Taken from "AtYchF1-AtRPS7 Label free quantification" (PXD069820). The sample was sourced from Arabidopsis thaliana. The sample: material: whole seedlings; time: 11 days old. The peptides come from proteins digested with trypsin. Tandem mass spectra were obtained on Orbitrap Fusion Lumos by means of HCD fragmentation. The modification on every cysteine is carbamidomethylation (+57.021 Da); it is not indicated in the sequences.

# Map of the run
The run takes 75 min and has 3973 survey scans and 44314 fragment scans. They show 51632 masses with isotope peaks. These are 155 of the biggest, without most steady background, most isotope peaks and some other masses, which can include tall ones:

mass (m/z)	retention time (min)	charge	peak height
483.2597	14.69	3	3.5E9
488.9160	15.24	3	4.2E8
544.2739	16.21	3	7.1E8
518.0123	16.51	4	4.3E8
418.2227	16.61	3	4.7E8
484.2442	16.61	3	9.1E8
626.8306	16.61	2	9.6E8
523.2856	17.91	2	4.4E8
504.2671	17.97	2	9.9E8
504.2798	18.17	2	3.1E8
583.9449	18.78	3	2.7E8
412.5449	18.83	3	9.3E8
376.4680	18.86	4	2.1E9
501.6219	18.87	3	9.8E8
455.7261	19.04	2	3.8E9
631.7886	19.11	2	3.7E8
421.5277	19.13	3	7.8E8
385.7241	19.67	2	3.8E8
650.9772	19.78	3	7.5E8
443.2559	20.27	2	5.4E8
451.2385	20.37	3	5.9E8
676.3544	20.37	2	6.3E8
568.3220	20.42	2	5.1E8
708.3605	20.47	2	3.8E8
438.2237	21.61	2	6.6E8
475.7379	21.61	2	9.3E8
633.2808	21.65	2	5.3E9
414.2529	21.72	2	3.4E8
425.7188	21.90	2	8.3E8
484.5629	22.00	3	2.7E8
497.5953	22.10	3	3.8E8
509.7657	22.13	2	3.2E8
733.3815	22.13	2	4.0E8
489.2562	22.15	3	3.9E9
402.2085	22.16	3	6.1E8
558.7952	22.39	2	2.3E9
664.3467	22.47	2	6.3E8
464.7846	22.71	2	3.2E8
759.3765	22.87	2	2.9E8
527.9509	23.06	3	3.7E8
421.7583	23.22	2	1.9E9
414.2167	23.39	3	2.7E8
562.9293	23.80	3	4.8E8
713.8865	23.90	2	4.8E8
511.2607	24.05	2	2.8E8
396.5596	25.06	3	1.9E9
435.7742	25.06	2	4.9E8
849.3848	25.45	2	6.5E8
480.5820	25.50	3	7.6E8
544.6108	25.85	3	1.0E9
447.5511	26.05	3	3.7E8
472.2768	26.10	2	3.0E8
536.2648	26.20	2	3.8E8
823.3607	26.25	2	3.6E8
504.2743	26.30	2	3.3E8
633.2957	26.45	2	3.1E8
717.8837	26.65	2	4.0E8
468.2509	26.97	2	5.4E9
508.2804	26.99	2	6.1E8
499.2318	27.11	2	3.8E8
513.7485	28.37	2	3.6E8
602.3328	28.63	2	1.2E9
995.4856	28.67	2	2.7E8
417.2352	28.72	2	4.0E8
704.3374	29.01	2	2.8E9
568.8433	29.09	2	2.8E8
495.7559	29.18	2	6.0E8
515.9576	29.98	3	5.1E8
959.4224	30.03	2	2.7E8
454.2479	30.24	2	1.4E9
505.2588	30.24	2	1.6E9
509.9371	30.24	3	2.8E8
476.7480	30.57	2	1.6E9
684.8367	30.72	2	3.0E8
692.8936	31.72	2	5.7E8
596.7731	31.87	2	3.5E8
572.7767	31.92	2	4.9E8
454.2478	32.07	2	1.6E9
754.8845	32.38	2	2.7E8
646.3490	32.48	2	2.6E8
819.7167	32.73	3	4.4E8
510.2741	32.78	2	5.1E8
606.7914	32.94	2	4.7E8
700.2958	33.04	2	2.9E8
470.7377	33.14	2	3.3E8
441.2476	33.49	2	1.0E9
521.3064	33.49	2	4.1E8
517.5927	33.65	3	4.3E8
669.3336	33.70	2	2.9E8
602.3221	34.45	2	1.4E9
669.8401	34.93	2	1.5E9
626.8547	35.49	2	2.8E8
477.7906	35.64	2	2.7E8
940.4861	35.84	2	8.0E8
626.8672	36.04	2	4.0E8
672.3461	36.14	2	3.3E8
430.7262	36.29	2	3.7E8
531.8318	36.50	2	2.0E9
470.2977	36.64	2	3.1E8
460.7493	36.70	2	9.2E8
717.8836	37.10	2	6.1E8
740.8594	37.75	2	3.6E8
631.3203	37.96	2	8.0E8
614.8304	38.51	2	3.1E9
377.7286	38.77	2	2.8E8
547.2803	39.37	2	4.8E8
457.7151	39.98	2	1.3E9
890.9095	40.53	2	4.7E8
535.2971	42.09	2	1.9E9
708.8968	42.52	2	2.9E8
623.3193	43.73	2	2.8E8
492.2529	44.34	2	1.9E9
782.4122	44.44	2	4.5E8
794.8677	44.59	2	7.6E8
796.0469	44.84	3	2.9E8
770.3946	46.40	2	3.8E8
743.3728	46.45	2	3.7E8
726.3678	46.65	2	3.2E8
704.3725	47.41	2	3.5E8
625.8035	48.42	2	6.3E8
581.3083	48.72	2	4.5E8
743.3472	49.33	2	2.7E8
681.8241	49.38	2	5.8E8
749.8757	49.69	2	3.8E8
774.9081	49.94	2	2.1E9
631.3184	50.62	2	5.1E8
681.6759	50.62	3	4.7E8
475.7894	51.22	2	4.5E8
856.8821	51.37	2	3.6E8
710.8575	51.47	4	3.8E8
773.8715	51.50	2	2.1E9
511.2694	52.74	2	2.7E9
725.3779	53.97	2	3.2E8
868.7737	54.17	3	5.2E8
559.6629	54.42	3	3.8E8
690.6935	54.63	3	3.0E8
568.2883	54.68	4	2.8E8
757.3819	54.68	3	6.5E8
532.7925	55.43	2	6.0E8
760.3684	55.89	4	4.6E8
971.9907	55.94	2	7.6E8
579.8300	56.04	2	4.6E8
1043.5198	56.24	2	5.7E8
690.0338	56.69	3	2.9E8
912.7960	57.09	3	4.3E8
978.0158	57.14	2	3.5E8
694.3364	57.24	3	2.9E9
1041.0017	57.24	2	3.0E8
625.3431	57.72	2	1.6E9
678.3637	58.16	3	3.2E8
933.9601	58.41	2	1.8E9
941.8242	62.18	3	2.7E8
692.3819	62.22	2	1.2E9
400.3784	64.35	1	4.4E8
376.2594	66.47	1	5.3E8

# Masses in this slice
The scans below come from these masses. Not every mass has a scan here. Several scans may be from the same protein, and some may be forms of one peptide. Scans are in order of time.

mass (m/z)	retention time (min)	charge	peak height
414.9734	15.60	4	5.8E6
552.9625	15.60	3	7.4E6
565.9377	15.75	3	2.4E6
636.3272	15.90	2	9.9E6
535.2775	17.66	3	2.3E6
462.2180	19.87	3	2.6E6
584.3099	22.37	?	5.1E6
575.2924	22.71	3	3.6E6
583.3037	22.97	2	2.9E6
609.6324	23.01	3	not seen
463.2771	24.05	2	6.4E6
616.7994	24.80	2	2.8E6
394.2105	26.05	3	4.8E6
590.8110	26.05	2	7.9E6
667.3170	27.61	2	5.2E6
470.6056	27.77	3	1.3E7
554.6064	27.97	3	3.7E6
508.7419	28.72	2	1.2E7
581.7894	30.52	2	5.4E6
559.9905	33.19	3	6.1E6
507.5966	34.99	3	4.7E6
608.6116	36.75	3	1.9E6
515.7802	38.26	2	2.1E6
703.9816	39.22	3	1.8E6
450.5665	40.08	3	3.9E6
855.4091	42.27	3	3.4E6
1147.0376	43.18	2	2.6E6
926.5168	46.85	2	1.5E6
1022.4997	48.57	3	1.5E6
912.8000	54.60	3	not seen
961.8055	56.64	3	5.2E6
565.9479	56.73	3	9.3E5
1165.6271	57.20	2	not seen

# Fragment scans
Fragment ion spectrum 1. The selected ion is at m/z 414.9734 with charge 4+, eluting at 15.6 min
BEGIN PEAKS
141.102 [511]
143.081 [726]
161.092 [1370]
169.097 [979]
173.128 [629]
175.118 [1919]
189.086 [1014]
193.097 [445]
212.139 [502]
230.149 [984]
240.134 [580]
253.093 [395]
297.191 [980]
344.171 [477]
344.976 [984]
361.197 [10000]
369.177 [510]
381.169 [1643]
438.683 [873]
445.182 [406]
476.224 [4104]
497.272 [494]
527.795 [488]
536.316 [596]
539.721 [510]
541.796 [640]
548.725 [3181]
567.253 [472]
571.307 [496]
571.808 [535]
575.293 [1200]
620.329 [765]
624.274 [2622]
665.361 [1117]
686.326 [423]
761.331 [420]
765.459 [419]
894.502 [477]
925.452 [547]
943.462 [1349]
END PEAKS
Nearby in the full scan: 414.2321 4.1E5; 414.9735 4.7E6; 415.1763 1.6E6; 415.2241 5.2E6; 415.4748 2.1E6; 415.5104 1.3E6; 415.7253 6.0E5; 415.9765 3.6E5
Fragment ions: y(1) at 175.118, y(2) at 361.197, y(3) at 476.224, y(4) at 575.293, y(8) at 943.462, y(11)²⁺ at 620.329, b(2) at 189.086, b(11)²⁺ at 541.796, y(2)-NH3 at 344.171, y(5)-H2O at 686.326, y(8)-H2O at 925.452, b(5)-H2O at 497.272, a(2) at 161.092, internal PA-CO at 141.102, internal AA at 143.081, internal PA at 169.097, internal TK-H2O at 212.139, internal TK at 230.149, internal PAA at 240.134, internal KPA at 297.191, internal PAAE at 369.177, internal PAKPAA at 536.316
Assignment: TSTKPAKPAAEVDWR
Match confidence: secure, 99%
Source protein: Rhodanese-like domain-containing protein 14, chloroplastic (At4g27700, Q94A65)

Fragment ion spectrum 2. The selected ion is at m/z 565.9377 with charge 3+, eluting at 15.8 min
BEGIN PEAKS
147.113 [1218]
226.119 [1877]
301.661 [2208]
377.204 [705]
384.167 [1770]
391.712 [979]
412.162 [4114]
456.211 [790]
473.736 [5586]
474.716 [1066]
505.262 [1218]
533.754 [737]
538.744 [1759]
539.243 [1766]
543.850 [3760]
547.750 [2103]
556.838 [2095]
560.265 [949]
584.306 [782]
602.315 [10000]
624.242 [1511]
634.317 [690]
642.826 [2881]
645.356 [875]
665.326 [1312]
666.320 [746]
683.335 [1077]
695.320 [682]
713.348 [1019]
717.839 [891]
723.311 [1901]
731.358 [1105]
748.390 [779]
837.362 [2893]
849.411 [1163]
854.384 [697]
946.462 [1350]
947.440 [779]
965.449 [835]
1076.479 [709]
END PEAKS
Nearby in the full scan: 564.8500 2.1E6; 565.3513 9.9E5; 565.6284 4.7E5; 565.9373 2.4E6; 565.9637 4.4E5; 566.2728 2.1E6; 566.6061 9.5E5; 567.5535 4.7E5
Fragment ions: y(1) at 147.113, y(3) at 377.204, y(5) at 505.262, y(6) at 602.315, y(6)²⁺ at 301.661, y(7) at 731.358, y(12)²⁺ at 642.826, b(3) at 412.162, b(5) at 624.242, b(6) at 723.311, b(7) at 837.362, b(8) at 965.449, b(9)²⁺ at 547.750, y(6)-H2O at 584.306, y(7)-H2O at 713.348, y(12)-NH3²⁺ at 634.317, b(8)-H2O at 947.440, b(8)-NH3²⁺ at 474.716, b(9)-H2O at 1076.479, b(9)-H2O²⁺ at 538.744, a(3) at 384.167, a(6) at 695.320, parent-NH3³⁺ at 560.265, internal PGA at 226.119, internal PGATE at 456.211, internal PDVNKE at 683.335, b(9)-H2O²⁺ isotope at 539.243
Assignment: [-17.0265]-QYHPDVNKEPGATEK
Match confidence: secure, 99%
Source protein: Uncharacterized protein (At1g80030, A0A654EVN8)

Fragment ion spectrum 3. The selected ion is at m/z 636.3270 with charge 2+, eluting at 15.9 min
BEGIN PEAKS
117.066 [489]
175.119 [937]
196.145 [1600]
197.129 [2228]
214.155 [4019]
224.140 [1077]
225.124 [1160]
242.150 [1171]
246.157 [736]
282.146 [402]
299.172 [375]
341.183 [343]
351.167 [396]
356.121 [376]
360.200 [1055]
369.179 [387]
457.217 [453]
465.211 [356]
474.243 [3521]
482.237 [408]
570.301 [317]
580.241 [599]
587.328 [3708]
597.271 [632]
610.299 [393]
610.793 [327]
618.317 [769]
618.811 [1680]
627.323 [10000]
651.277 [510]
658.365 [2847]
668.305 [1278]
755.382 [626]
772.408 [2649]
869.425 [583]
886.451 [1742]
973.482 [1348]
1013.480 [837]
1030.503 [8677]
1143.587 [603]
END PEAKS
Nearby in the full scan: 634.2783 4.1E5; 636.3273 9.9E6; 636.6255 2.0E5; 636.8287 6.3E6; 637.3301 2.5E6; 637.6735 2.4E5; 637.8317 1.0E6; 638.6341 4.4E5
Fragment ions: y(1) at 175.119, y(2) at 246.157, y(3) at 360.200, y(4) at 474.243, y(5) at 587.328, y(6) at 658.365, y(7) at 772.408, y(8) at 886.451, y(9) at 973.482, y(10) at 1030.503, y(11) at 1143.587, b(2) at 242.150, b(3) at 299.172, y(4)-NH3 at 457.217, y(5)-NH3 at 570.301, y(7)-NH3 at 755.382, y(8)-NH3 at 869.425, y(10)-NH3 at 1013.480, b(2)-H2O at 224.140, b(2)-NH3 at 225.124, b(3)-NH3 at 282.146, b(4)-NH3 at 369.179, b(5)-H2O at 482.237, b(7)-NH3 at 668.305, a(2) at 214.155, parent-H2O²⁺ at 627.323
Assignment: QLGSNNALNNAR
Match confidence: secure, 99%
Source protein: Small ribosomal subunit protein uS5c (rps5, P93014)

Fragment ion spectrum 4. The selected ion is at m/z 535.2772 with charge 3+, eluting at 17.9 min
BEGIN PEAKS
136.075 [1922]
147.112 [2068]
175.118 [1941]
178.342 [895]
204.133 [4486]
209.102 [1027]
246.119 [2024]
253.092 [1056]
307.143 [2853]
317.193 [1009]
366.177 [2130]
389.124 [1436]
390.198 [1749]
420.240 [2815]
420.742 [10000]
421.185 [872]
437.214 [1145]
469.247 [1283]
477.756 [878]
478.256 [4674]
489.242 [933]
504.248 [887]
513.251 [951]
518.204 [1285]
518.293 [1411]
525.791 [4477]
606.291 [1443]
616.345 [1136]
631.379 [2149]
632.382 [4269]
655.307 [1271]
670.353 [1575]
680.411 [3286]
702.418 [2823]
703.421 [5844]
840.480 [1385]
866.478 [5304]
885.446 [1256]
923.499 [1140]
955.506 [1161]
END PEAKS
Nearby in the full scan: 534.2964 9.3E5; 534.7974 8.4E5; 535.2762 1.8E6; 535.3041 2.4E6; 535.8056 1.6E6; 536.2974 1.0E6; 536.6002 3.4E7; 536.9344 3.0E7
Fragment ions: y(1) at 147.112, y(6) at 670.353, y(8) at 885.446, b(6) at 606.291
Assignment: DKTGGFLSQTGEHVK
Match confidence: probable, 90%
Source protein: Late embryogenesis abundant protein 29 (LEA29, Q9LW12)
Further peaks fit a co-eluting peptide: IDHALETIR (2+, m/z 534.30): y(1) at 175.118, b(3) at 366.177, b(4) at 437.214, y(4) at 518.293, y(5) at 631.379, y(6) at 702.418

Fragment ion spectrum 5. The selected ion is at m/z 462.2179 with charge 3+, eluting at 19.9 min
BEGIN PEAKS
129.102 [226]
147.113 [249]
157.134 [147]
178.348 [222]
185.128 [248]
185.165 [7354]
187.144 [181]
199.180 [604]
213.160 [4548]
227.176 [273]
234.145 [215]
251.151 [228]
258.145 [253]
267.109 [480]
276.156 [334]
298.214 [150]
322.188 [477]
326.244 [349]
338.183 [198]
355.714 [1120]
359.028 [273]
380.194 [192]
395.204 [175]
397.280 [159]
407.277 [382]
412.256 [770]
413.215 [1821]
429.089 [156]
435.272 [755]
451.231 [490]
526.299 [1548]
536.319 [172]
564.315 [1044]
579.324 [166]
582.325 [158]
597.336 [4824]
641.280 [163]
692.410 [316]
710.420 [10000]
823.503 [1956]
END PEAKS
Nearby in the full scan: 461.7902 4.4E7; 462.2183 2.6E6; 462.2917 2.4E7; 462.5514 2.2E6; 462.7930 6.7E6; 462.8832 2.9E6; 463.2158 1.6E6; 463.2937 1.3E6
Fragment ions: y(1) at 147.113, y(2) at 234.145, y(5) at 641.280, b(3) at 338.183, y(1)-H2O at 129.102
Assignment: SHITFSAEYDSK
Match confidence: probable, 90%
Source protein: Mitochondrial outer membrane protein porin 4 (VDAC4, Q9FKM2)
Further peaks fit a co-eluting peptide: VLIALHEK (2+, m/z 461.79): b(2) at 213.160, y(2) at 276.156, b(3) at 326.244, b(4) at 397.280, y(3) at 413.215, y(4) at 526.299, y(5) at 597.336, y(6) at 710.420, y(7) at 823.503

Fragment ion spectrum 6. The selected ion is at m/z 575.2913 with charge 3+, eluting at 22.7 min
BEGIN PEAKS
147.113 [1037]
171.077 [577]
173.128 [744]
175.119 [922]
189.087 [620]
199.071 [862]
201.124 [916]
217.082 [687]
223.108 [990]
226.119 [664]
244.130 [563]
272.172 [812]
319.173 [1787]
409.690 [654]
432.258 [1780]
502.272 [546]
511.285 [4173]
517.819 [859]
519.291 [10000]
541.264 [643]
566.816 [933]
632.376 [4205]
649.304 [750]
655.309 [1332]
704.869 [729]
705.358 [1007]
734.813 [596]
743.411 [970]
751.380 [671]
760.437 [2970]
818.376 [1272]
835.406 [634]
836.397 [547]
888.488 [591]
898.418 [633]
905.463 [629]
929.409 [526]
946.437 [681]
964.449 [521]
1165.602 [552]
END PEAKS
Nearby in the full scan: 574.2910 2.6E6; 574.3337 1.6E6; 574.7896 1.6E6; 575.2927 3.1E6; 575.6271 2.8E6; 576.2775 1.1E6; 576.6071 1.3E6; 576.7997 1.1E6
Fragment ions: y(1) at 175.119, y(3) at 319.173, y(4) at 432.258, y(5) at 519.291, y(6) at 632.376, y(7) at 760.437, y(8) at 888.488, y(10) at 1165.602, y(12)²⁺ at 704.869, b(2) at 217.082, b(8) at 964.449, y(5)-NH3 at 502.272, y(7)-NH3 at 743.411, b(2)-H2O at 199.071, b(5)-H2O at 541.264, b(6)-H2O at 655.309, b(7)-H2O at 818.376, b(7)-H2O²⁺ at 409.690, b(8)-H2O at 946.437, a(2) at 189.087, internal IS-CO at 173.128, internal IS at 201.124, internal DK at 244.130
Assignment: ESVDKNYQQISLSGR
Match confidence: secure, 99%
Source protein: Uncharacterized oxidoreductase At4g09670 (At4g09670, Q9SZ83)

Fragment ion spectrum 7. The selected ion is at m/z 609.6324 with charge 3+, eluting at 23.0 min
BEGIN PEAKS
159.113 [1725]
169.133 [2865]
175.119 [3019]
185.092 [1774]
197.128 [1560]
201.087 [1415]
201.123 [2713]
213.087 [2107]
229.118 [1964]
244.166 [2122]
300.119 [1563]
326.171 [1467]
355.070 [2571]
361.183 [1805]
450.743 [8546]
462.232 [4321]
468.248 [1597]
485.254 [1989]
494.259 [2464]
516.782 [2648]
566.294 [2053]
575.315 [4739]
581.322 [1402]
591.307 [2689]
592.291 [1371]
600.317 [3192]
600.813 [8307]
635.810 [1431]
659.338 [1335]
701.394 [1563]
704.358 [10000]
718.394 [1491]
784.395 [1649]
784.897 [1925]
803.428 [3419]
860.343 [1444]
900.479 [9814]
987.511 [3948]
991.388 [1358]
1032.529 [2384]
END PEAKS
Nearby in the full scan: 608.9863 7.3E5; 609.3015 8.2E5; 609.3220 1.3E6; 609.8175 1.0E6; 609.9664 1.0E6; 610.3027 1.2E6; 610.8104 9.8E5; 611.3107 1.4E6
Fragment ions: y(1) at 175.119, y(12)²⁺ at 592.291, y(13)²⁺ at 635.810, y(16)²⁺ at 784.395, y(7)-NH3 at 600.317, y(16)²⁺ isotope at 784.897
Assignment: AGMPTVSVNHDTGGGSAIR
Match confidence: probable, 90%
Source protein: ABC transporter F family member 3 (ABCF3, Q8H0V6)
Further peaks fit a co-eluting peptide: ETSPVELTGER (2+, m/z 609.30): y(3) at 361.183, y(4) at 462.232, y(5) at 575.315, y(6) at 704.358, y(7) at 803.428, y(8) at 900.479, y(9) at 987.511

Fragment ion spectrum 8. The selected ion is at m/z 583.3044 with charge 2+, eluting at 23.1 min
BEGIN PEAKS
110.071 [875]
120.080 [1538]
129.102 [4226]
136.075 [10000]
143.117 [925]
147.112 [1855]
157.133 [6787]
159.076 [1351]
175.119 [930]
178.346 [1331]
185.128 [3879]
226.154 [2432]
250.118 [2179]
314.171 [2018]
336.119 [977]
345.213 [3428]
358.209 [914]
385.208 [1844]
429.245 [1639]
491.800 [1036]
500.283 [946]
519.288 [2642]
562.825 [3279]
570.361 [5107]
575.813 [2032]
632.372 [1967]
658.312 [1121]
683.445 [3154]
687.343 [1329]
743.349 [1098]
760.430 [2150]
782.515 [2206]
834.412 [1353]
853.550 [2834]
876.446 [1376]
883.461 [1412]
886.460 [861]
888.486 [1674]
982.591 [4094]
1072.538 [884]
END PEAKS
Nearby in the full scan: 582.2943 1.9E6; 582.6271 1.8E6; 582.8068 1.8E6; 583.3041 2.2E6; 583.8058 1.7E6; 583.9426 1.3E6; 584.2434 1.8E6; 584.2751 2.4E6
Compared with scan 6, the neutral mass is about 558.26 Da lighter. The peaks in common include scan 6's y(1), y(5), y(6), y(7) and y(8).
Fragment ions: y(1) at 175.119, y(5) at 519.288, y(6) at 632.372, y(7) at 760.430, y(8) at 888.486, a(2) at 250.118, imm Y at 136.075
Assignment: NYQQISLSGR
Match confidence: secure, 99%
Source protein: Uncharacterized oxidoreductase At4g09670 (At4g09670, Q9SZ83)
Further peaks fit a co-eluting peptide: AIEAVLPKPTK (2+, m/z 583.86): y(1) at 147.112, b(2) at 185.128, b(3) at 314.171, y(3) at 345.213, b(4) at 385.208, y(5) at 570.361, y(6) at 683.445, y(7) at 782.515, y(8) at 853.550, y(9) at 982.591

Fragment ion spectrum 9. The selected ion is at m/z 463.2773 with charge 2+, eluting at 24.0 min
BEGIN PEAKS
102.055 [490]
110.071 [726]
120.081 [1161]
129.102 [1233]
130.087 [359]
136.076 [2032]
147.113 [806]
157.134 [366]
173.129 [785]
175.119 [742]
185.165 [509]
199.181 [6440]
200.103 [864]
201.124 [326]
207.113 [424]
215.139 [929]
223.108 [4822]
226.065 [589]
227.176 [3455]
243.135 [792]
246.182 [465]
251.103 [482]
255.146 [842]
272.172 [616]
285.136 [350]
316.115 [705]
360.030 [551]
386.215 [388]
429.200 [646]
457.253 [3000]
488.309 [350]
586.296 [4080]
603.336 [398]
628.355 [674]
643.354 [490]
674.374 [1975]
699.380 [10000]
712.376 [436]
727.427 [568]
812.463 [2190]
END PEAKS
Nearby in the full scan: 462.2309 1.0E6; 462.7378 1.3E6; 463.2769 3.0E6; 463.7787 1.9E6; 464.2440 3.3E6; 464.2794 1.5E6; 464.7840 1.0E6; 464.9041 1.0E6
Fragment ions: y(1) at 175.119, y(2) at 272.172, y(3) at 386.215, y(4) at 457.253, y(5) at 586.296, y(6) at 699.380, y(7) at 812.463, b(2) at 227.176, y(2)-NH3 at 255.146, y(5)-NH3²⁺ at 285.136, a(2) at 199.181, internal LE-CO at 215.139, internal LE at 243.135, imm E at 102.055
Assignment: ILLEANPR
Match confidence: secure, 99%
Source protein: Delta-1-pyrroline-5-carboxylate dehydrogenase 12A1, mitochondrial (ALDH12A1, Q8VZC3)

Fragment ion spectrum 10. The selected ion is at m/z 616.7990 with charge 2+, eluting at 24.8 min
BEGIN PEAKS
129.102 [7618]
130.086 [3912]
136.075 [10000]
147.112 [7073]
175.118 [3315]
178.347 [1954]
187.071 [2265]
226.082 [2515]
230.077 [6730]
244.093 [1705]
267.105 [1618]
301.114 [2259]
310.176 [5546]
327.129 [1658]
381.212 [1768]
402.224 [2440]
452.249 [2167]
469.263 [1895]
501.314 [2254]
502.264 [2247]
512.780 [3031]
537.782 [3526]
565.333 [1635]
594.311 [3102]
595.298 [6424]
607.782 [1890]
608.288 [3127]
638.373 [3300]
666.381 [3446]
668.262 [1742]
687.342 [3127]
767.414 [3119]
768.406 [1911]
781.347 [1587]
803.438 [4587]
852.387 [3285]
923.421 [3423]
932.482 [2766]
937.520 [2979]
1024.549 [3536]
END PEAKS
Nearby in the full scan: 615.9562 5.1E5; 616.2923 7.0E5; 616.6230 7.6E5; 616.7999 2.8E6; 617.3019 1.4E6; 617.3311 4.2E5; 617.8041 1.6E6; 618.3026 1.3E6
Fragment ions: y(1) at 147.112, y(2) at 310.176, y(3) at 381.212, y(4) at 452.249, y(5) at 565.333, y(6) at 666.381, y(7) at 803.438, y(7)²⁺ at 402.224, y(8) at 932.482, y(9)²⁺ at 502.264, y(10)²⁺ at 537.782, b(2) at 230.077, b(3) at 301.114, b(6) at 668.262, b(7) at 781.347, b(8) at 852.387, b(9) at 923.421, y(1)-H2O at 129.102, y(1)-NH3 at 130.086, parent-NH3²⁺ at 608.288, imm Y at 136.075
Assignment: [+43.0058]-DAAEHTLAAYK
Match confidence: probable, 85%
Other contenders: none of these [outside chance, 15%]
Source protein: 14-3-3-like protein GF14 omega (GRF2, Q01525)

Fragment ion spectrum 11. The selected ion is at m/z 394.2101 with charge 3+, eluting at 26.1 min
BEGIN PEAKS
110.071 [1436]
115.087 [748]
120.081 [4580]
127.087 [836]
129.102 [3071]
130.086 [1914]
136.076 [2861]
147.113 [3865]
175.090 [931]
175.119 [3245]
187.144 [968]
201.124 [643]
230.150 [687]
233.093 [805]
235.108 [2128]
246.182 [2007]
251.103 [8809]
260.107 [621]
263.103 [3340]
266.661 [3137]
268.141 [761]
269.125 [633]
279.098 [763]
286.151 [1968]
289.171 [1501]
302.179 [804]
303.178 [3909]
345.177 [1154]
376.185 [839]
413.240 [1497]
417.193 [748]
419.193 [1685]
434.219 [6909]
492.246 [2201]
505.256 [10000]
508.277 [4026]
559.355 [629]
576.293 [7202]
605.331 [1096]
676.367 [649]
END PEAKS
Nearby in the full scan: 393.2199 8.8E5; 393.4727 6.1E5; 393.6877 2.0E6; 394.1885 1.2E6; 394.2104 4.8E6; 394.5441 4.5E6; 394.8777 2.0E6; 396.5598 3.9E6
Fragment ions: y(1) at 175.119, y(2) at 303.178, y(3) at 434.219, y(4) at 505.256, y(5) at 576.293, b(2) at 230.150, b(3) at 345.177, b(4) at 492.246, b(5) at 605.331, b(6) at 676.367, y(2)-NH3 at 286.151, y(3)-NH3 at 417.193, internal DF-CO at 235.108, internal MQ at 260.107, internal DF at 263.103, internal DFL at 376.185, imm F at 120.081
Assignment: TKDFLAAMQR
Match confidence: secure, 99%
Source protein: Large ribosomal subunit protein uL4c (RPL4, O50061)

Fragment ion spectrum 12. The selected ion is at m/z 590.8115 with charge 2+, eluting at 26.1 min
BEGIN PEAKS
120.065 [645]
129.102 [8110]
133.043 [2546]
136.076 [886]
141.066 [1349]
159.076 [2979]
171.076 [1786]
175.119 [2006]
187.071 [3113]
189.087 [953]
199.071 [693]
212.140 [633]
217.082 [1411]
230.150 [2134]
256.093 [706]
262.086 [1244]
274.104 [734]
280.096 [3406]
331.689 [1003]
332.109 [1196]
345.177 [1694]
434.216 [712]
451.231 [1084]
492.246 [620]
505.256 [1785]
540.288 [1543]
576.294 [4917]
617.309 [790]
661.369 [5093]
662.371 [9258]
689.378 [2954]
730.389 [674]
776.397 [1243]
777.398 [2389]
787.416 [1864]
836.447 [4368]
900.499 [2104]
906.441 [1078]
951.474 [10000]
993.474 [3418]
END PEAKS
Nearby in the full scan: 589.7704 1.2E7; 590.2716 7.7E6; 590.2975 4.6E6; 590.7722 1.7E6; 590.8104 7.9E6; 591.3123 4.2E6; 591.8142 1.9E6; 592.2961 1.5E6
The same neutral mass as scan 11, in a different charge state and at about the same time. Recurring here: scan 11's b(2), b(3), b(4), y(1), y(3), y(4) and y(5).
Fragment ions: y(1) at 175.119, y(3) at 434.216, y(4) at 505.256, y(5) at 576.294, y(6) at 689.378, y(7) at 836.447, y(8) at 951.474, y(9)²⁺ at 540.288, b(2) at 230.150, b(3) at 345.177, b(4) at 492.246, b(2)-H2O at 212.140
Assignment: TKDFLAAMQR
Match confidence: secure, 99%
Source protein: Large ribosomal subunit protein uL4c (RPL4, O50061)
Further peaks fit a co-eluting peptide: GESEDPIFER (2+, m/z 589.77): b(2) at 187.071, b(3) at 274.104, y(3) at 451.231, y(5) at 661.369, y(6) at 776.397

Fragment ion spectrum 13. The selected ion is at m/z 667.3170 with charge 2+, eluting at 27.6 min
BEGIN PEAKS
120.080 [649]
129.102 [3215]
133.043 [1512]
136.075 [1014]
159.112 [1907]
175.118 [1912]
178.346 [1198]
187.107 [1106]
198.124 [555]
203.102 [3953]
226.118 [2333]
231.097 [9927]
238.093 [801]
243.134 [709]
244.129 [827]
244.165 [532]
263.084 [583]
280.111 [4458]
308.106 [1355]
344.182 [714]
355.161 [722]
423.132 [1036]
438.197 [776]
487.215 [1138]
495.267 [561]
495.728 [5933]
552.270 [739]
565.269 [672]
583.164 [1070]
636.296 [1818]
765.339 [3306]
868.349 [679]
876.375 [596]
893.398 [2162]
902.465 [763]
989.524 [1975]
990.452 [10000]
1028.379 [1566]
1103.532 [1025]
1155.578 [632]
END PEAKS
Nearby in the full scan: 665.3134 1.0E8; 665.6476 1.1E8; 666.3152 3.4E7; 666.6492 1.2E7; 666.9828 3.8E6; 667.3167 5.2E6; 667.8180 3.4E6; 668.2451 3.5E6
Fragment ions: y(1) at 175.118, y(5) at 636.296, y(6) at 765.339, y(7) at 893.398, y(8) at 990.452, y(8)²⁺ at 495.728, y(9) at 1103.532, y(9)²⁺ at 552.270, b(2) at 231.097, b(3) at 344.182, y(7)-NH3 at 876.375, y(7)-H2O²⁺ at 438.197, y(8)-NH3²⁺ at 487.215, a(2) at 203.102, internal PQ-CO at 198.124, internal PQ at 226.118, internal EL at 243.134, internal PQE at 355.161, imm C(cam) at 133.043
Assignment: TELPQEACMVR
Match confidence: secure, 99%
Source protein: Uncharacterized oxidoreductase At4g09670 (At4g09670, Q9SZ83)

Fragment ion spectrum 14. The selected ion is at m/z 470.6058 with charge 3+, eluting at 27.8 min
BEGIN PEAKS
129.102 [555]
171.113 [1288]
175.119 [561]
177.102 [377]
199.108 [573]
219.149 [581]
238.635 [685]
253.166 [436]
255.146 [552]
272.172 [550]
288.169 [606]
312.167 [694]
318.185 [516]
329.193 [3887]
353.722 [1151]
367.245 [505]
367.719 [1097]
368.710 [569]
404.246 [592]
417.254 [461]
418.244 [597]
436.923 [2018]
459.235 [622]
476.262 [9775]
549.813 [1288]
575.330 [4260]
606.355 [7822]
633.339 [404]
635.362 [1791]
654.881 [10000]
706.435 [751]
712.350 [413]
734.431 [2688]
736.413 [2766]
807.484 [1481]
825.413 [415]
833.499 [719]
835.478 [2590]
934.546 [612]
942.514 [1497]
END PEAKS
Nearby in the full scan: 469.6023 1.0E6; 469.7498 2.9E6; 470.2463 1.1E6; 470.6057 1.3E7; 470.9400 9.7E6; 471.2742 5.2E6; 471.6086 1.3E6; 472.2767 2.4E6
Fragment ions: y(1) at 175.119, y(2) at 272.172, y(3) at 329.193, y(4) at 476.262, y(4)²⁺ at 238.635, y(5) at 575.330, y(5)²⁺ at 288.169, y(10) at 942.514, y(11)²⁺ at 549.813, y(12)²⁺ at 606.355, y(13)²⁺ at 654.881, y(13)³⁺ at 436.923, b(2) at 199.108, b(8) at 736.413, b(8)²⁺ at 368.710, b(9) at 835.478, b(9)²⁺ at 418.244, b(10) at 934.546, y(2)-NH3 at 255.146, y(3)-NH3 at 312.167, y(4)-NH3 at 459.235, a(2) at 171.113, a(9) at 807.484, internal PLR at 367.245
Assignment: TPLRPGGGVVFGPR
Match confidence: secure, 99%
Source protein: Large ribosomal subunit protein uL4c (RPL4, O50061)

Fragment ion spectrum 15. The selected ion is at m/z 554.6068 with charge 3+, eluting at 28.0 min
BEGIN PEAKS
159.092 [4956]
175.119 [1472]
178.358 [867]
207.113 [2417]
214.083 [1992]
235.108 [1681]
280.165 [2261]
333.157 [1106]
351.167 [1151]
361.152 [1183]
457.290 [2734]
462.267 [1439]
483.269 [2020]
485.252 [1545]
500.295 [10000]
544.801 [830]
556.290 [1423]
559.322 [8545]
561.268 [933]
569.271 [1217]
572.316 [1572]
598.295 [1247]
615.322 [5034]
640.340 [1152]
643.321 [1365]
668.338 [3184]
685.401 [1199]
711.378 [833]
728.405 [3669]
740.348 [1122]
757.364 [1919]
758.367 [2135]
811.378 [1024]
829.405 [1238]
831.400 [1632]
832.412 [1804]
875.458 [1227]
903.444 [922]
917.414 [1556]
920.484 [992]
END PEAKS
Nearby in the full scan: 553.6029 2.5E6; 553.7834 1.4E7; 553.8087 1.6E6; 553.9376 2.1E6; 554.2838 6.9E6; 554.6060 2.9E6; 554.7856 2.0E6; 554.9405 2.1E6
Fragment ions: y(1) at 175.119, y(4) at 462.267, y(5) at 559.322, y(5)²⁺ at 280.165, b(5) at 485.252, b(9) at 917.414, imm W at 159.092
Assignment: NNGAKPDGYWPSISR
Match confidence: probable, 90%
Source protein: Uncharacterized oxidoreductase At4g09670 (At4g09670, Q9SZ83)
Further peaks fit a co-eluting peptide: EDRPAVYANSAYFR (3+, m/z 553.60): y(4) at 556.290, b(5) at 569.271, y(5) at 643.321, b(6) at 668.338, y(6) at 757.364, b(7) at 831.400

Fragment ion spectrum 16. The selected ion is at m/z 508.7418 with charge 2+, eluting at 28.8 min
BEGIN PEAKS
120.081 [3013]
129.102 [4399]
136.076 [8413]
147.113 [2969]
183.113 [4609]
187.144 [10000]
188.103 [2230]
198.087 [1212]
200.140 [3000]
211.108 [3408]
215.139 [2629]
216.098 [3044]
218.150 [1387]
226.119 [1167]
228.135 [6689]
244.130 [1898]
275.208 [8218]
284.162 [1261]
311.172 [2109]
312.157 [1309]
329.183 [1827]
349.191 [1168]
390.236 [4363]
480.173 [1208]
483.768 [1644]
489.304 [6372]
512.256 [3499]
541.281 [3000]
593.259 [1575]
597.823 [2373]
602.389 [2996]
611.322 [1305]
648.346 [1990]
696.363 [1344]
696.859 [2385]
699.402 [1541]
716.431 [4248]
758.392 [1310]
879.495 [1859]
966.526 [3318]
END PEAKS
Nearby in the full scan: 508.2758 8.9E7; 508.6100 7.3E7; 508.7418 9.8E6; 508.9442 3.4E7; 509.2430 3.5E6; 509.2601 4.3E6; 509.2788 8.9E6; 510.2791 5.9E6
Fragment ions: y(1) at 147.113, y(2) at 218.150, y(3) at 349.191, y(4) at 512.256, y(5) at 611.322, y(6) at 758.392, y(1)-H2O at 129.102, y(2)-H2O at 200.140, imm F at 120.081, imm Y at 136.076
Assignment: EEFVYMAK
Match confidence: secure, 99%
Source protein: 14-3-3-like protein GF14 omega (GRF2, Q01525)
Further peaks fit a co-eluting peptide: LNTLDSYNIVDKK (3+, m/z 508.28): b(2) at 228.135, y(2) at 275.208, b(3) at 329.183, y(3) at 390.236, y(4) at 489.304, y(5) at 602.389, y(6) at 716.431, y(7) at 879.495, y(8) at 966.526

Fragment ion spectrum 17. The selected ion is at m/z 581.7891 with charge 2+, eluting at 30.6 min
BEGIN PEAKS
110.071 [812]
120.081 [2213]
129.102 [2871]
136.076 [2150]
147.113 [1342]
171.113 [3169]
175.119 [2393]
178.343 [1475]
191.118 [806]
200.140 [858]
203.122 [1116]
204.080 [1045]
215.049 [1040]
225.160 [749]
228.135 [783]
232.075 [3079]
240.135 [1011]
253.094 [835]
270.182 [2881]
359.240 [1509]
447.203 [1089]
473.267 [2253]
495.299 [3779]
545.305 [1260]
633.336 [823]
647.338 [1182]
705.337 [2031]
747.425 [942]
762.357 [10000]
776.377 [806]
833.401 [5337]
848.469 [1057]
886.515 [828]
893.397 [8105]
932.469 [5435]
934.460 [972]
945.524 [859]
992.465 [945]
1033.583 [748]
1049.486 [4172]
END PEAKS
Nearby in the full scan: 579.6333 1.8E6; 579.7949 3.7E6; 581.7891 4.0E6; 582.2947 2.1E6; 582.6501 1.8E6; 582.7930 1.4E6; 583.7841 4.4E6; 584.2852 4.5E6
Fragment ions: y(1) at 175.119, y(3) at 359.240, y(5) at 545.305, y(6) at 705.337, y(7) at 762.357, y(8) at 893.397, y(8)²⁺ at 447.203, y(9) at 992.465, y(10) at 1049.486, b(2) at 171.113, b(3) at 270.182, internal CA-CO at 204.080, internal CA at 232.075
Assignment: IGVMGCADIAR
Match confidence: secure, 99%
Source protein: Uncharacterized oxidoreductase At4g09670 (At4g09670, Q9SZ83)

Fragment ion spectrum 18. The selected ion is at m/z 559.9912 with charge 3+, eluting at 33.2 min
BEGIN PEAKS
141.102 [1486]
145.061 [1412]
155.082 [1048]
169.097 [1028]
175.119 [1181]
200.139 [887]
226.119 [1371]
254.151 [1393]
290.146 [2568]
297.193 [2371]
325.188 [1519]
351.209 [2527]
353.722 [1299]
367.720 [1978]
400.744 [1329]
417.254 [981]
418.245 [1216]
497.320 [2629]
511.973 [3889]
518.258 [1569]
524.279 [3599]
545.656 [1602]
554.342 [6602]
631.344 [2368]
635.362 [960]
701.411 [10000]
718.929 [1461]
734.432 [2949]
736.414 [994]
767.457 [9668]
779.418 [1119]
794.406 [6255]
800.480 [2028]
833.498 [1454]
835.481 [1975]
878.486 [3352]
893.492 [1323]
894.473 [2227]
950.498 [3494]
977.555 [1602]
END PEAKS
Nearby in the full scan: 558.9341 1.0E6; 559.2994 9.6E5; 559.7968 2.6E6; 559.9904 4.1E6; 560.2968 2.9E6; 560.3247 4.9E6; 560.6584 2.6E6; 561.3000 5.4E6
Fragment ions: y(4) at 497.320, y(5) at 554.342, y(6) at 701.411, y(6)²⁺ at 351.209, y(7) at 800.480, y(7)²⁺ at 400.744, y(14)²⁺ at 718.929, y(15)²⁺ at 767.457, y(15)³⁺ at 511.973, b(1) at 145.061, b(8) at 779.418, b(9) at 878.486, b(10) at 977.555, b(13)-NH3²⁺ at 631.344, internal PG at 155.082
Assignment: [+43.0058]-TPLRPGGGVVFGPRPK
Match confidence: outside chance, 30%
Other contenders: none of these [favoured, 70%]
Source protein: Large ribosomal subunit protein uL4c (RPL4, O50061), if the peptide is right

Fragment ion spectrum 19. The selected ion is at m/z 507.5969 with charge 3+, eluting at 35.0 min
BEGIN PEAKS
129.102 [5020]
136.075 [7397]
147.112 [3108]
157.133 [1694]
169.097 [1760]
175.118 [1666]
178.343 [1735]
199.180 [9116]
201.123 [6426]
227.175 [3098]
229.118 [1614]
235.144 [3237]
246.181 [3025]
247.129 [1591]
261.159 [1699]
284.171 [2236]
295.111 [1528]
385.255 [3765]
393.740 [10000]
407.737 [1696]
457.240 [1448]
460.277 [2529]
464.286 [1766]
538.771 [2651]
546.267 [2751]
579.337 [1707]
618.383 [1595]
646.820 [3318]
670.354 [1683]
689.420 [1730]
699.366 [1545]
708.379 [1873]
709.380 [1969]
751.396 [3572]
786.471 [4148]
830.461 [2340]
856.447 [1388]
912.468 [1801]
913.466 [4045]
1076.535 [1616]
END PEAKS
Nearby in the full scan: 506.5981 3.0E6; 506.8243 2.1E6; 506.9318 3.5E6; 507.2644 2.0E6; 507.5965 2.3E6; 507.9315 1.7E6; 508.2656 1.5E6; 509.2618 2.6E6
Fragment ions: y(1) at 147.112, y(2) at 284.171, y(4) at 546.267, b(2) at 229.118, b(6) at 699.366, y(1)-H2O at 129.102, a(2) at 201.123, imm Y at 136.075
Assignment: DLLNKDYIFDHK
Match confidence: probable, 90%
Source protein: Mitochondrial outer membrane protein porin 4 (VDAC4, Q9FKM2)
Further peaks fit a co-eluting peptide: ILTDYGFEGHPLR (3+, m/z 506.60): y(1) at 175.118, b(2) at 227.175, y(3) at 385.255, y(5) at 579.337, y(6) at 708.379, y(8) at 912.468

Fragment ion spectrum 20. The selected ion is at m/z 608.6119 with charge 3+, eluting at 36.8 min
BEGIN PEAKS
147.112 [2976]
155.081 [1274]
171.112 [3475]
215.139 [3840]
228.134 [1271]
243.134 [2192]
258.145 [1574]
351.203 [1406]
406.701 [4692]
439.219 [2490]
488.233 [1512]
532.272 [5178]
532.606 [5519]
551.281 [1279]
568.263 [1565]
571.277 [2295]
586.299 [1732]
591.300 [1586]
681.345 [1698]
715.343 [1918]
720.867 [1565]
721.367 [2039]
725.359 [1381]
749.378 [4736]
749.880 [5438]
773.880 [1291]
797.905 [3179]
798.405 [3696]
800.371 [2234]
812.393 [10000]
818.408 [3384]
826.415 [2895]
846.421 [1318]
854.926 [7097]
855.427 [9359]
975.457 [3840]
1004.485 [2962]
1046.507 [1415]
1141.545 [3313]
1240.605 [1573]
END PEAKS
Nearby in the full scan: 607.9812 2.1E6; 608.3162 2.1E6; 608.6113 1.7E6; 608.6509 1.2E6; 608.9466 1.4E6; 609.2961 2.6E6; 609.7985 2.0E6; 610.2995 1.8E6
Fragment ions: y(1) at 147.112, y(6) at 800.371, y(8) at 1046.507
Assignment: CSAQSMLFVHENWSK
Match confidence: uncertain, 60%
Other contenders: none of these [uncertain, 40%]
Source protein: Delta-1-pyrroline-5-carboxylate dehydrogenase 12A1, mitochondrial (ALDH12A1, Q8VZC3), if the peptide is right
Further peaks fit a co-eluting peptide: LGGPGSIVHWHLEYEK (3+, m/z 607.98): b(2) at 171.112, b(3) at 228.134, y(3) at 439.219, y(4) at 568.263, y(5) at 681.345, y(6) at 818.408, y(7) at 1004.485, y(8) at 1141.545, y(9) at 1240.605

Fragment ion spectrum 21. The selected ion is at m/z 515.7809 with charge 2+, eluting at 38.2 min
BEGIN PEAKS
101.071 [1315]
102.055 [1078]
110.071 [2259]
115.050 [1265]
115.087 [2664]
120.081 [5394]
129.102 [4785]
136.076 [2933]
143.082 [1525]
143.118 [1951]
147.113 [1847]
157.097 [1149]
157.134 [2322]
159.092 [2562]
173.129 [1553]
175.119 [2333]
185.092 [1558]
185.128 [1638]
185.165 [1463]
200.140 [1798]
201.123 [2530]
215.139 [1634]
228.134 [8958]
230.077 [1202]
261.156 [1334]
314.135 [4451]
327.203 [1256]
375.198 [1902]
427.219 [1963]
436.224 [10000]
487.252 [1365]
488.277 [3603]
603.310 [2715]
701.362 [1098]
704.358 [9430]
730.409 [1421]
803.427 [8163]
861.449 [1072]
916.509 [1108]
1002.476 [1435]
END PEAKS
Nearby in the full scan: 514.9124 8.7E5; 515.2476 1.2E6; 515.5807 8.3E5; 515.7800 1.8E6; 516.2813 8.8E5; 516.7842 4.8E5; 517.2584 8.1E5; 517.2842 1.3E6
Fragment ions: y(1) at 147.113, y(2) at 261.156, y(3) at 375.198, y(5) at 603.310, y(6) at 704.358, y(7) at 803.427, y(8) at 916.509, b(1) at 115.050, b(2) at 228.134, b(3) at 327.203, y(1)-H2O at 129.102, a(2) at 200.140
Assignment: [+43.0058]-AIVTDLNNK
Match confidence: probable, 90%
Source protein: Large ribosomal subunit protein uL4c (RPL4, O50061)

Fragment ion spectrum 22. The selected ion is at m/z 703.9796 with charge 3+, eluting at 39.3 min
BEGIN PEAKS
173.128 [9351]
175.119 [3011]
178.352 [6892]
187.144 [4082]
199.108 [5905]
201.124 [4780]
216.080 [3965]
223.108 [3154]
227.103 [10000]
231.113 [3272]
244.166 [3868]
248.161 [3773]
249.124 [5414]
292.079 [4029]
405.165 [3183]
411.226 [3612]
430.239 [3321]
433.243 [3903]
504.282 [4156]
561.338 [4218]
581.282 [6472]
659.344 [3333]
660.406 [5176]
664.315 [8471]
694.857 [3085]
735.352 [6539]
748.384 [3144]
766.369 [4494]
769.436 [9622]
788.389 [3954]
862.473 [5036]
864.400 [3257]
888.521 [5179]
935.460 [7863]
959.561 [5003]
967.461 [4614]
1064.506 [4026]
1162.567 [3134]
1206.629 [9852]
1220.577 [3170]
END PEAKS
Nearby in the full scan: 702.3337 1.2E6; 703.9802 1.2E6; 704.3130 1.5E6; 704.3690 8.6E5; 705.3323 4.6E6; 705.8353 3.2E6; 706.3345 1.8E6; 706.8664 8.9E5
Fragment ions: y(5) at 433.243, y(6) at 504.282, y(7) at 664.315, y(8) at 735.352, y(9) at 864.400, y(2)-NH3 at 201.124, b(8)-H2O at 967.461, a(2) at 249.124
Assignment: EFDLTHLETCEACAGTGAK
Match confidence: probable, 90%
Source protein: Uncharacterized protein (At1g80030, A0A654EVN8)

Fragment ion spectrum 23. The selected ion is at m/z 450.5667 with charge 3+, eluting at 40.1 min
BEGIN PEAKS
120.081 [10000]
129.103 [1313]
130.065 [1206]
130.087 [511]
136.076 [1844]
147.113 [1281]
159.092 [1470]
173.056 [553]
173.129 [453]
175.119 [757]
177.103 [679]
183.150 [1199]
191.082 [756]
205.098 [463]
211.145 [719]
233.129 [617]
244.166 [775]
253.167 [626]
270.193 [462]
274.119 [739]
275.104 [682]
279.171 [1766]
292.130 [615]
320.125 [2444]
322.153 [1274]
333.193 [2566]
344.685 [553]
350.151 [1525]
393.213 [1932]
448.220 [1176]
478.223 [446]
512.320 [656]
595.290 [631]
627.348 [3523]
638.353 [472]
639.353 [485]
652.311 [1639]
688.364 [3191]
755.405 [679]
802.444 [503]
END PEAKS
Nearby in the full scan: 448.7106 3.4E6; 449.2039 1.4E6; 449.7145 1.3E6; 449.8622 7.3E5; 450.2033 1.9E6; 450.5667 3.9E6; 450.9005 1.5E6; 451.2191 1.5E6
Fragment ions: y(1) at 147.113, y(2) at 333.193, y(3) at 448.220, y(4) at 595.290, y(5) at 652.311, b(2) at 270.193, b(4) at 512.320, b(5) at 627.348, b(7) at 755.405, y(1)-H2O at 129.103, y(1)-NH3 at 130.087, b(2)-NH3 at 253.167, internal GF-CO at 177.103, internal GF at 205.098, internal GFD at 320.125, imm F at 120.081, imm W at 159.092
Assignment: IRLEDAGFDWK
Match confidence: secure, 99%
Source protein: Delta-1-pyrroline-5-carboxylate dehydrogenase 12A1, mitochondrial (ALDH12A1, Q8VZC3)

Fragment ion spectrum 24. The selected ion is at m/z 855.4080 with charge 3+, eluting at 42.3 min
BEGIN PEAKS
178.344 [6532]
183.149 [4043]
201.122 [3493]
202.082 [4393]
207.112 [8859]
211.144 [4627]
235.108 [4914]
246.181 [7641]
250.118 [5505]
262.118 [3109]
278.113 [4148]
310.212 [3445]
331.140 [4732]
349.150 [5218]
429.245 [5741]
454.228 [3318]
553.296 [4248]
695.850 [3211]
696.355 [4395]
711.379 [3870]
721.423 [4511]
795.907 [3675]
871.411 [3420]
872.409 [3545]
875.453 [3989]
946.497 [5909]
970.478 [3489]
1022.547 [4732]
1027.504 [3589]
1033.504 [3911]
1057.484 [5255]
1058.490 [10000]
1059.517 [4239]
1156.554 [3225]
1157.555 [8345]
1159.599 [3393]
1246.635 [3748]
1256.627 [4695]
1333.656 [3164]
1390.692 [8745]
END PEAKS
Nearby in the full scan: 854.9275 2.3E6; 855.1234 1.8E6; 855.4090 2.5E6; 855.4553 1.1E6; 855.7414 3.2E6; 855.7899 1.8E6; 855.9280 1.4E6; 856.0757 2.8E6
Fragment ions: y(2) at 246.181, y(6) at 721.423, y(9) at 1022.547, y(10) at 1159.599, y(11) at 1246.635, y(13) at 1390.692, y(13)²⁺ at 695.850, y(15)²⁺ at 795.907, b(2) at 235.108, b(3) at 349.150, y(21)-H2O²⁺ at 1156.554, b(3)-H2O at 331.140, a(2) at 207.112, y(13)²⁺ isotope at 696.355
Assignment: FSNYNNSFTVGSSHSVDQFTVVK
Match confidence: probable, 90%
Source protein: Mitochondrial outer membrane protein porin 4 (VDAC4, Q9FKM2)
Further peaks fit a co-eluting peptide: AGDPIVVWCGPQPNAK (2+, m/z 854.93): y(4) at 429.245, b(5) at 454.228, b(6) at 553.296, y(7) at 711.379, y(8) at 871.411, y(9) at 1057.484

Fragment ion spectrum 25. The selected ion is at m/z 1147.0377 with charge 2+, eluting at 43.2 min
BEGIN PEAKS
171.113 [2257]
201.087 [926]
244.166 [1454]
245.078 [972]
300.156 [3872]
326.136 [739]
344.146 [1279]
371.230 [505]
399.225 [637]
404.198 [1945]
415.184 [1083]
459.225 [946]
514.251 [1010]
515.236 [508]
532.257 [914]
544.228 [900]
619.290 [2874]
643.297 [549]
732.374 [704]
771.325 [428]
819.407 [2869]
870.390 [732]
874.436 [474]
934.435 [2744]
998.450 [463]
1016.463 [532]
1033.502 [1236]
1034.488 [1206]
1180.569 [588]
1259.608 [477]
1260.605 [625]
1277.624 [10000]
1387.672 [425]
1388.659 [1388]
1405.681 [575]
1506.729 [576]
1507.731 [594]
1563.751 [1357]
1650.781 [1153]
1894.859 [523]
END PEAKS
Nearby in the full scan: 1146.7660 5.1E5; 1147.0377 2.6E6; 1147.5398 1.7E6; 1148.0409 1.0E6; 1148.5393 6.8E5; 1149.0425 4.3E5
Fragment ions: y(2) at 244.166, y(3) at 404.198, y(4) at 532.257, y(5) at 619.290, y(6) at 732.374, y(7) at 819.407, y(8) at 934.435, y(9) at 1033.502, y(10) at 1180.569, y(11) at 1277.624, y(12) at 1405.681, y(13) at 1506.729, y(14) at 1563.751, y(15) at 1650.781, y(17) at 1894.859, b(2) at 171.113, b(3) at 300.156, b(4) at 399.225, b(5) at 514.251, b(6) at 643.297, b(10) at 1016.463, y(11)-H2O at 1259.608, y(11)-NH3 at 1260.605, y(12)-H2O at 1387.672, y(12)-NH3 at 1388.659, b(9)-H2O at 870.390, b(10)-H2O at 998.450, a(4) at 371.230, internal AE at 201.087, internal DE at 245.078, internal EVD-H2O at 326.136, internal EVD at 344.146, internal AEVD at 415.184, internal PFVD at 459.225, y(13) isotope at 1507.731
Assignment: VAEVDESGTQPFVDSLSQCPK
Match confidence: secure, 99%
Source protein: Delta-1-pyrroline-5-carboxylate dehydrogenase 12A1, mitochondrial (ALDH12A1, Q8VZC3)

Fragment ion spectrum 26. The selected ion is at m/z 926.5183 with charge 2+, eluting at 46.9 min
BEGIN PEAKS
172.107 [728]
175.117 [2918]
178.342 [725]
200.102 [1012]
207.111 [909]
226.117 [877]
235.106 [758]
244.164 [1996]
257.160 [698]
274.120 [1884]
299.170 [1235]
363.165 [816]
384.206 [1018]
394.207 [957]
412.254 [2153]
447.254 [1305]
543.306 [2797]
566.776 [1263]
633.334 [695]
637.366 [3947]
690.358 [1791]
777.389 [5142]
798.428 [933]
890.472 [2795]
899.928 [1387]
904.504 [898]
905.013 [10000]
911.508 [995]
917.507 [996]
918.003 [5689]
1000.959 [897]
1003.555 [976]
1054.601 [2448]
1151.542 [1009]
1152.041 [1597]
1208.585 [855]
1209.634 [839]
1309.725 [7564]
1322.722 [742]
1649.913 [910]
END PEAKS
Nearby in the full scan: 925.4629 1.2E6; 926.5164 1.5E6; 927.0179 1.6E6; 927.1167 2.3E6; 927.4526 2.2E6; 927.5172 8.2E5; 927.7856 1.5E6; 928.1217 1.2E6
Fragment ions: y(1) at 175.117, y(12) at 1054.601, y(15) at 1309.725, b(2) at 274.120, b(4) at 543.306, b(7) at 798.428, b(12) at 1209.634, b(13) at 1322.722, y(2)-NH3 at 257.160, parent-H2O²⁺ at 917.507, parent-NH3²⁺ at 918.003, internal IAGG at 299.170
Assignment: [+43.0058]-VMLRPASPGTGVIAGGAVR
Match confidence: outside chance, 30%
Other contenders: none of these [favoured, 70%]
Source protein: Small ribosomal subunit protein uS5c (rps5, P93014), if the peptide is right

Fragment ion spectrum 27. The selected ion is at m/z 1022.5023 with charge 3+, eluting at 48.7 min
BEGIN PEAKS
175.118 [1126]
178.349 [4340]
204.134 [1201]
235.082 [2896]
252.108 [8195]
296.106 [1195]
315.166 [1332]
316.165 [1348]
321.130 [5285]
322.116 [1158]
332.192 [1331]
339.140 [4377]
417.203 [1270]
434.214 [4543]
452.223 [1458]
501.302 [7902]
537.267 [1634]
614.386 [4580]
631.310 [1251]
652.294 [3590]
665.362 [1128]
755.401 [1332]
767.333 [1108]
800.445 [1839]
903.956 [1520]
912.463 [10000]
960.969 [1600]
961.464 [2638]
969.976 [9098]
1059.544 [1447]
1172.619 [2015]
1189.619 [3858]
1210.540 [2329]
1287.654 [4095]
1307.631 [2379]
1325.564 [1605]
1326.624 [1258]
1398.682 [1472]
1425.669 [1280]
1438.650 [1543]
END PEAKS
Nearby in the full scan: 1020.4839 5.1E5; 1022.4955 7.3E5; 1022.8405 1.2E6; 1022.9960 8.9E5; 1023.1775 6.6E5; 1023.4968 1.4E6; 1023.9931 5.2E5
Fragment ions: y(2) at 204.134, y(3) at 332.192, y(6) at 665.362, y(11) at 1189.619, y(25)²⁺ at 1307.631, b(2) at 252.108, b(3) at 339.140, b(4) at 452.223, y(3)-NH3 at 315.166, y(27)-H2O²⁺ at 1398.682, b(2)-NH3 at 235.082, b(3)-H2O at 321.130, b(3)-NH3 at 322.116, b(4)-H2O at 434.214, internal PFA at 316.165, internal PFATVD at 631.310
Assignment: NHSIPFATVDAEELSGAHPAEVQSFVQGK
Match confidence: probable, 90%
Source protein: Delta-1-pyrroline-5-carboxylate dehydrogenase 12A1, mitochondrial (ALDH12A1, Q8VZC3)

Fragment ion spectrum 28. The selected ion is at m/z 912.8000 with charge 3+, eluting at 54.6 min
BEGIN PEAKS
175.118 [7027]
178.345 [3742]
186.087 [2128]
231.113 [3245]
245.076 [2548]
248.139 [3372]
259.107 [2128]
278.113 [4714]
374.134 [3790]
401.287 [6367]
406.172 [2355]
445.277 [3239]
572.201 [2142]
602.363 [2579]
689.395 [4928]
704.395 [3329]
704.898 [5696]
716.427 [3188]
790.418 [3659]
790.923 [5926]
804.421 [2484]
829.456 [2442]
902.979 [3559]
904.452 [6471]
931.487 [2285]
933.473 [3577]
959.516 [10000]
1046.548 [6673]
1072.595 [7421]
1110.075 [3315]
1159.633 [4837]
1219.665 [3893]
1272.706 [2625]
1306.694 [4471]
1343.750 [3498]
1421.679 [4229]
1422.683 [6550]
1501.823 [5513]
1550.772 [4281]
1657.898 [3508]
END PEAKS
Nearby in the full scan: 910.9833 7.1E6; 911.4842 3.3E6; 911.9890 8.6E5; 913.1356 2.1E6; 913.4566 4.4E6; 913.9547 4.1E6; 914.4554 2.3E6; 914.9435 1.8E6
Fragment ions: y(1) at 175.118, y(6) at 689.395, y(7) at 804.421, y(8) at 933.473, y(9) at 1046.548, y(10) at 1159.633, y(11) at 1272.706, y(12) at 1343.750, y(14) at 1501.823, y(16) at 1657.898, y(16)²⁺ at 829.456, b(2) at 278.113, b(4) at 406.172
Assignment: YNAGIGFNNQGVSAALILEDKGESLR
Match confidence: probable, 90%
Source protein: Mitochondrial outer membrane protein porin 4 (VDAC4, Q9FKM2)
Further peaks fit a co-eluting peptide: QFDESFINESAINAIK (2+, m/z 913.45): y(4) at 445.277, y(7) at 716.427, y(9) at 959.516, y(10) at 1072.595, y(11) at 1219.665, y(12) at 1306.694, y(14) at 1550.772

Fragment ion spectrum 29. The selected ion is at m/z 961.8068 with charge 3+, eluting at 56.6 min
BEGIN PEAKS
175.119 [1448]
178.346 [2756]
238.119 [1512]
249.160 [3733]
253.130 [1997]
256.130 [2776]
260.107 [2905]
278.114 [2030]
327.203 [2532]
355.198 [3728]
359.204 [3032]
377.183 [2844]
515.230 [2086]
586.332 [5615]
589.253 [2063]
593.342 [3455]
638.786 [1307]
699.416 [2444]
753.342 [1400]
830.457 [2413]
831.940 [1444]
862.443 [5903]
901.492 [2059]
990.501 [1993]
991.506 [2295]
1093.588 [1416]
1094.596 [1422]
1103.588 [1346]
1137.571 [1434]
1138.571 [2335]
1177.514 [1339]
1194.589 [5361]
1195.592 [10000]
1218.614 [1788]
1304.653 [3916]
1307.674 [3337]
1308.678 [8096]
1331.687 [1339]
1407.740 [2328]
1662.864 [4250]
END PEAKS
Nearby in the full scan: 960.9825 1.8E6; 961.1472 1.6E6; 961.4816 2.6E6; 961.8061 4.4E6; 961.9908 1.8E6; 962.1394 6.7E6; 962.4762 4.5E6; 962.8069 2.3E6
Fragment ions: y(1) at 175.119, y(3) at 359.204, y(6) at 586.332, y(7) at 699.416, y(8) at 830.457, y(9) at 901.492, y(11) at 1103.588, y(12) at 1218.614, a(2) at 249.160, internal AVPS at 355.198
Assignment: YIPSNTFSHYDQVLDTTAMLGAVPSR
Match confidence: probable, 90%
Source protein: 5-methyltetrahydropteroyltriglutamate--homocysteine methyltransferase 2 (MS2, Q9SRV5)
Further peaks fit a co-eluting peptide: VCPSAVLGFQPGDAFTVR (2+, m/z 960.98): b(2) at 260.107, b(5) at 515.230, y(5) at 593.342, y(8) at 862.443, y(9) at 990.501, y(10) at 1137.571, y(11) at 1194.589, y(12) at 1307.674

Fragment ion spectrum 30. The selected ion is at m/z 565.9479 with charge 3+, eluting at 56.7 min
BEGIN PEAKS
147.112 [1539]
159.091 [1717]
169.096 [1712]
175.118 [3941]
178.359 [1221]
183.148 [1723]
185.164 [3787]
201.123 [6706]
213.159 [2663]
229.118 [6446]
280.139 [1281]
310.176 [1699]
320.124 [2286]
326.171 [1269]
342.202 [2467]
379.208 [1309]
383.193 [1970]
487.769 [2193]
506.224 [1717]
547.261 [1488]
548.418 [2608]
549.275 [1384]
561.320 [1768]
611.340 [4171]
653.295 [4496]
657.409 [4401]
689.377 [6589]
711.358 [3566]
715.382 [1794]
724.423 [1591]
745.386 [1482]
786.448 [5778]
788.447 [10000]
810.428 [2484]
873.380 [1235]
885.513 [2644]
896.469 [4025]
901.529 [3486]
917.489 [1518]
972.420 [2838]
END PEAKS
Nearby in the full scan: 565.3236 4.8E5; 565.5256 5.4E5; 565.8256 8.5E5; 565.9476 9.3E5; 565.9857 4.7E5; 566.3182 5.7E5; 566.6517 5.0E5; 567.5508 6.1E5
Fragment ions: y(1) at 147.112, y(2) at 310.176, y(5) at 611.340, y(6) at 724.423, y(8) at 896.469, b(4) at 506.224, b(5) at 653.295, b(8) at 972.420
Assignment: KDDFFFGDISTLYK
Match confidence: secure, 99%
Source protein: Mitochondrial outer membrane protein porin 4 (VDAC4, Q9FKM2)
Further peaks fit a co-eluting peptide: DLIVQCLLR (2+, m/z 565.32): y(1) at 175.118, b(2) at 229.118, b(3) at 342.202, y(4) at 561.320, y(5) at 689.377, y(6) at 788.447, y(7) at 901.529

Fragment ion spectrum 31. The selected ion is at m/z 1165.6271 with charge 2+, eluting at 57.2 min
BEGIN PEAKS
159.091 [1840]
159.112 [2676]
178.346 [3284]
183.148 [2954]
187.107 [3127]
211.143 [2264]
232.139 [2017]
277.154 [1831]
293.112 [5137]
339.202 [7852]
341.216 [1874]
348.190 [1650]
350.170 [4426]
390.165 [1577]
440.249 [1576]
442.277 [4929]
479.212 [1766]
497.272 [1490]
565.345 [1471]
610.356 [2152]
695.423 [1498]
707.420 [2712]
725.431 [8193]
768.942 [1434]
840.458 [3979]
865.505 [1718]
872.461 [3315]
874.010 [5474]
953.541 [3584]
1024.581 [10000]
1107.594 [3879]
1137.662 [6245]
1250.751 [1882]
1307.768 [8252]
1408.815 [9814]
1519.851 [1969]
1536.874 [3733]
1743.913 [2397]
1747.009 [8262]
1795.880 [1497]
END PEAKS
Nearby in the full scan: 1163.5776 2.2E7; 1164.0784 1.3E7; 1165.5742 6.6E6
Fragment ions: none
Assignment: unidentified

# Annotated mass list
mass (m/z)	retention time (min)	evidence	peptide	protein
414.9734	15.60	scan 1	TSTKPAKPAAEVDWR	At4g27700
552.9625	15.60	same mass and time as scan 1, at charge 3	TSTKPAKPAAEVDWR	At4g27700
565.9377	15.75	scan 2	[-17.0265]-QYHPDVNKEPGATEK	Uncharacterized protein (A0A654EVN8)
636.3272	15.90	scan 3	QLGSNNALNNAR	rps5
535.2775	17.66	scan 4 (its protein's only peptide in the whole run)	DKTGGFLSQTGEHVK	LEA29 (rests on one peptide)
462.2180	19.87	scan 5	SHITFSAEYDSK	VDAC4
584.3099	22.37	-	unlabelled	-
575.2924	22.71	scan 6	ESVDKNYQQISLSGR	At4g09670
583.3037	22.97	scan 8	NYQQISLSGR	At4g09670
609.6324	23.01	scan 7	AGMPTVSVNHDTGGGSAIR	ABCF3
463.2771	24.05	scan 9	ILLEANPR	ALDH12A1
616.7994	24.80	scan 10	[+43.0058]-DAAEHTLAAYK	GRF2
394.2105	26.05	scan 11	TKDFLAAMQR	RPL4
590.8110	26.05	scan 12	TKDFLAAMQR	RPL4
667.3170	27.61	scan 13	TELPQEACMVR	At4g09670
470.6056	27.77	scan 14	TPLRPGGGVVFGPR	RPL4
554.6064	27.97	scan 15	NNGAKPDGYWPSISR	At4g09670
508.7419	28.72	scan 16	EEFVYMAK	GRF2
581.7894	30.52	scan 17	IGVMGCADIAR	At4g09670
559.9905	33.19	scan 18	[+43.0058]-TPLRPGGGVVFGPRPK (only a guess)	RPL4, if the peptide is right
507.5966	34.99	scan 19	DLLNKDYIFDHK	VDAC4
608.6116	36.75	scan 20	CSAQSMLFVHENWSK (uncertain)	ALDH12A1, if the peptide is right
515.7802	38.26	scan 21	[+43.0058]-AIVTDLNNK	RPL4
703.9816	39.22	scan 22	EFDLTHLETCEACAGTGAK	Uncharacterized protein (A0A654EVN8)
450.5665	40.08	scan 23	IRLEDAGFDWK	ALDH12A1
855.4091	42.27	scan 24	FSNYNNSFTVGSSHSVDQFTVVK	VDAC4
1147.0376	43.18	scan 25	VAEVDESGTQPFVDSLSQCPK	ALDH12A1
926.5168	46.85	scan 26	[+43.0058]-VMLRPASPGTGVIAGGAVR (only a guess)	rps5, if the peptide is right
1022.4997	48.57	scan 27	NHSIPFATVDAEELSGAHPAEVQSFVQGK	ALDH12A1
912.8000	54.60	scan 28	YNAGIGFNNQGVSAALILEDKGESLR	VDAC4
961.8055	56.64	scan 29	YIPSNTFSHYDQVLDTTAMLGAVPSR	MS2
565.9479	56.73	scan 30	KDDFFFGDISTLYK	VDAC4
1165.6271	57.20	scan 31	unlabelled	-

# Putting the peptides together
- Scans 2 and 22: 2 peptides of Uncharacterized protein (At1g80030, A0A654EVN8). These scans cover residues 101-115 and 213-231 of its 500 residues.
- Scans 5, 19, 24, 28 and 30: 5 peptides of Mitochondrial outer membrane protein porin 4 (VDAC4, Q9FKM2). These scans cover residues 17-28, 48-61, 158-183, 204-226 and 247-258 of its 274 residues.
- Scans 6, 8, 13, 15 and 17: 5 peptides of Uncharacterized oxidoreductase At4g09670 (At4g09670, Q9SZ83). These scans cover residues 9-19, 302-312, 323-337 and 348-362 of its 362 residues.
- Scans 9, 23, 25 and 27: 4 peptides of Delta-1-pyrroline-5-carboxylate dehydrogenase 12A1, mitochondrial (ALDH12A1, Q8VZC3). These scans cover residues 32-60, 82-102, 269-276 and 298-308 of its 556 residues. Scan 20 may belong here too.
- Scans 10 and 16: 2 peptides of 14-3-3-like protein GF14 omega (GRF2, Q01525). These scans cover residues 6-13 and 146-156 of its 259 residues.
- Scans 11, 12, 14 and 21: 3 peptides of Large ribosomal subunit protein uL4c (RPL4, O50061). These scans cover residues 86-94, 130-143 and 189-198 of its 282 residues. Scan 18 may belong here too.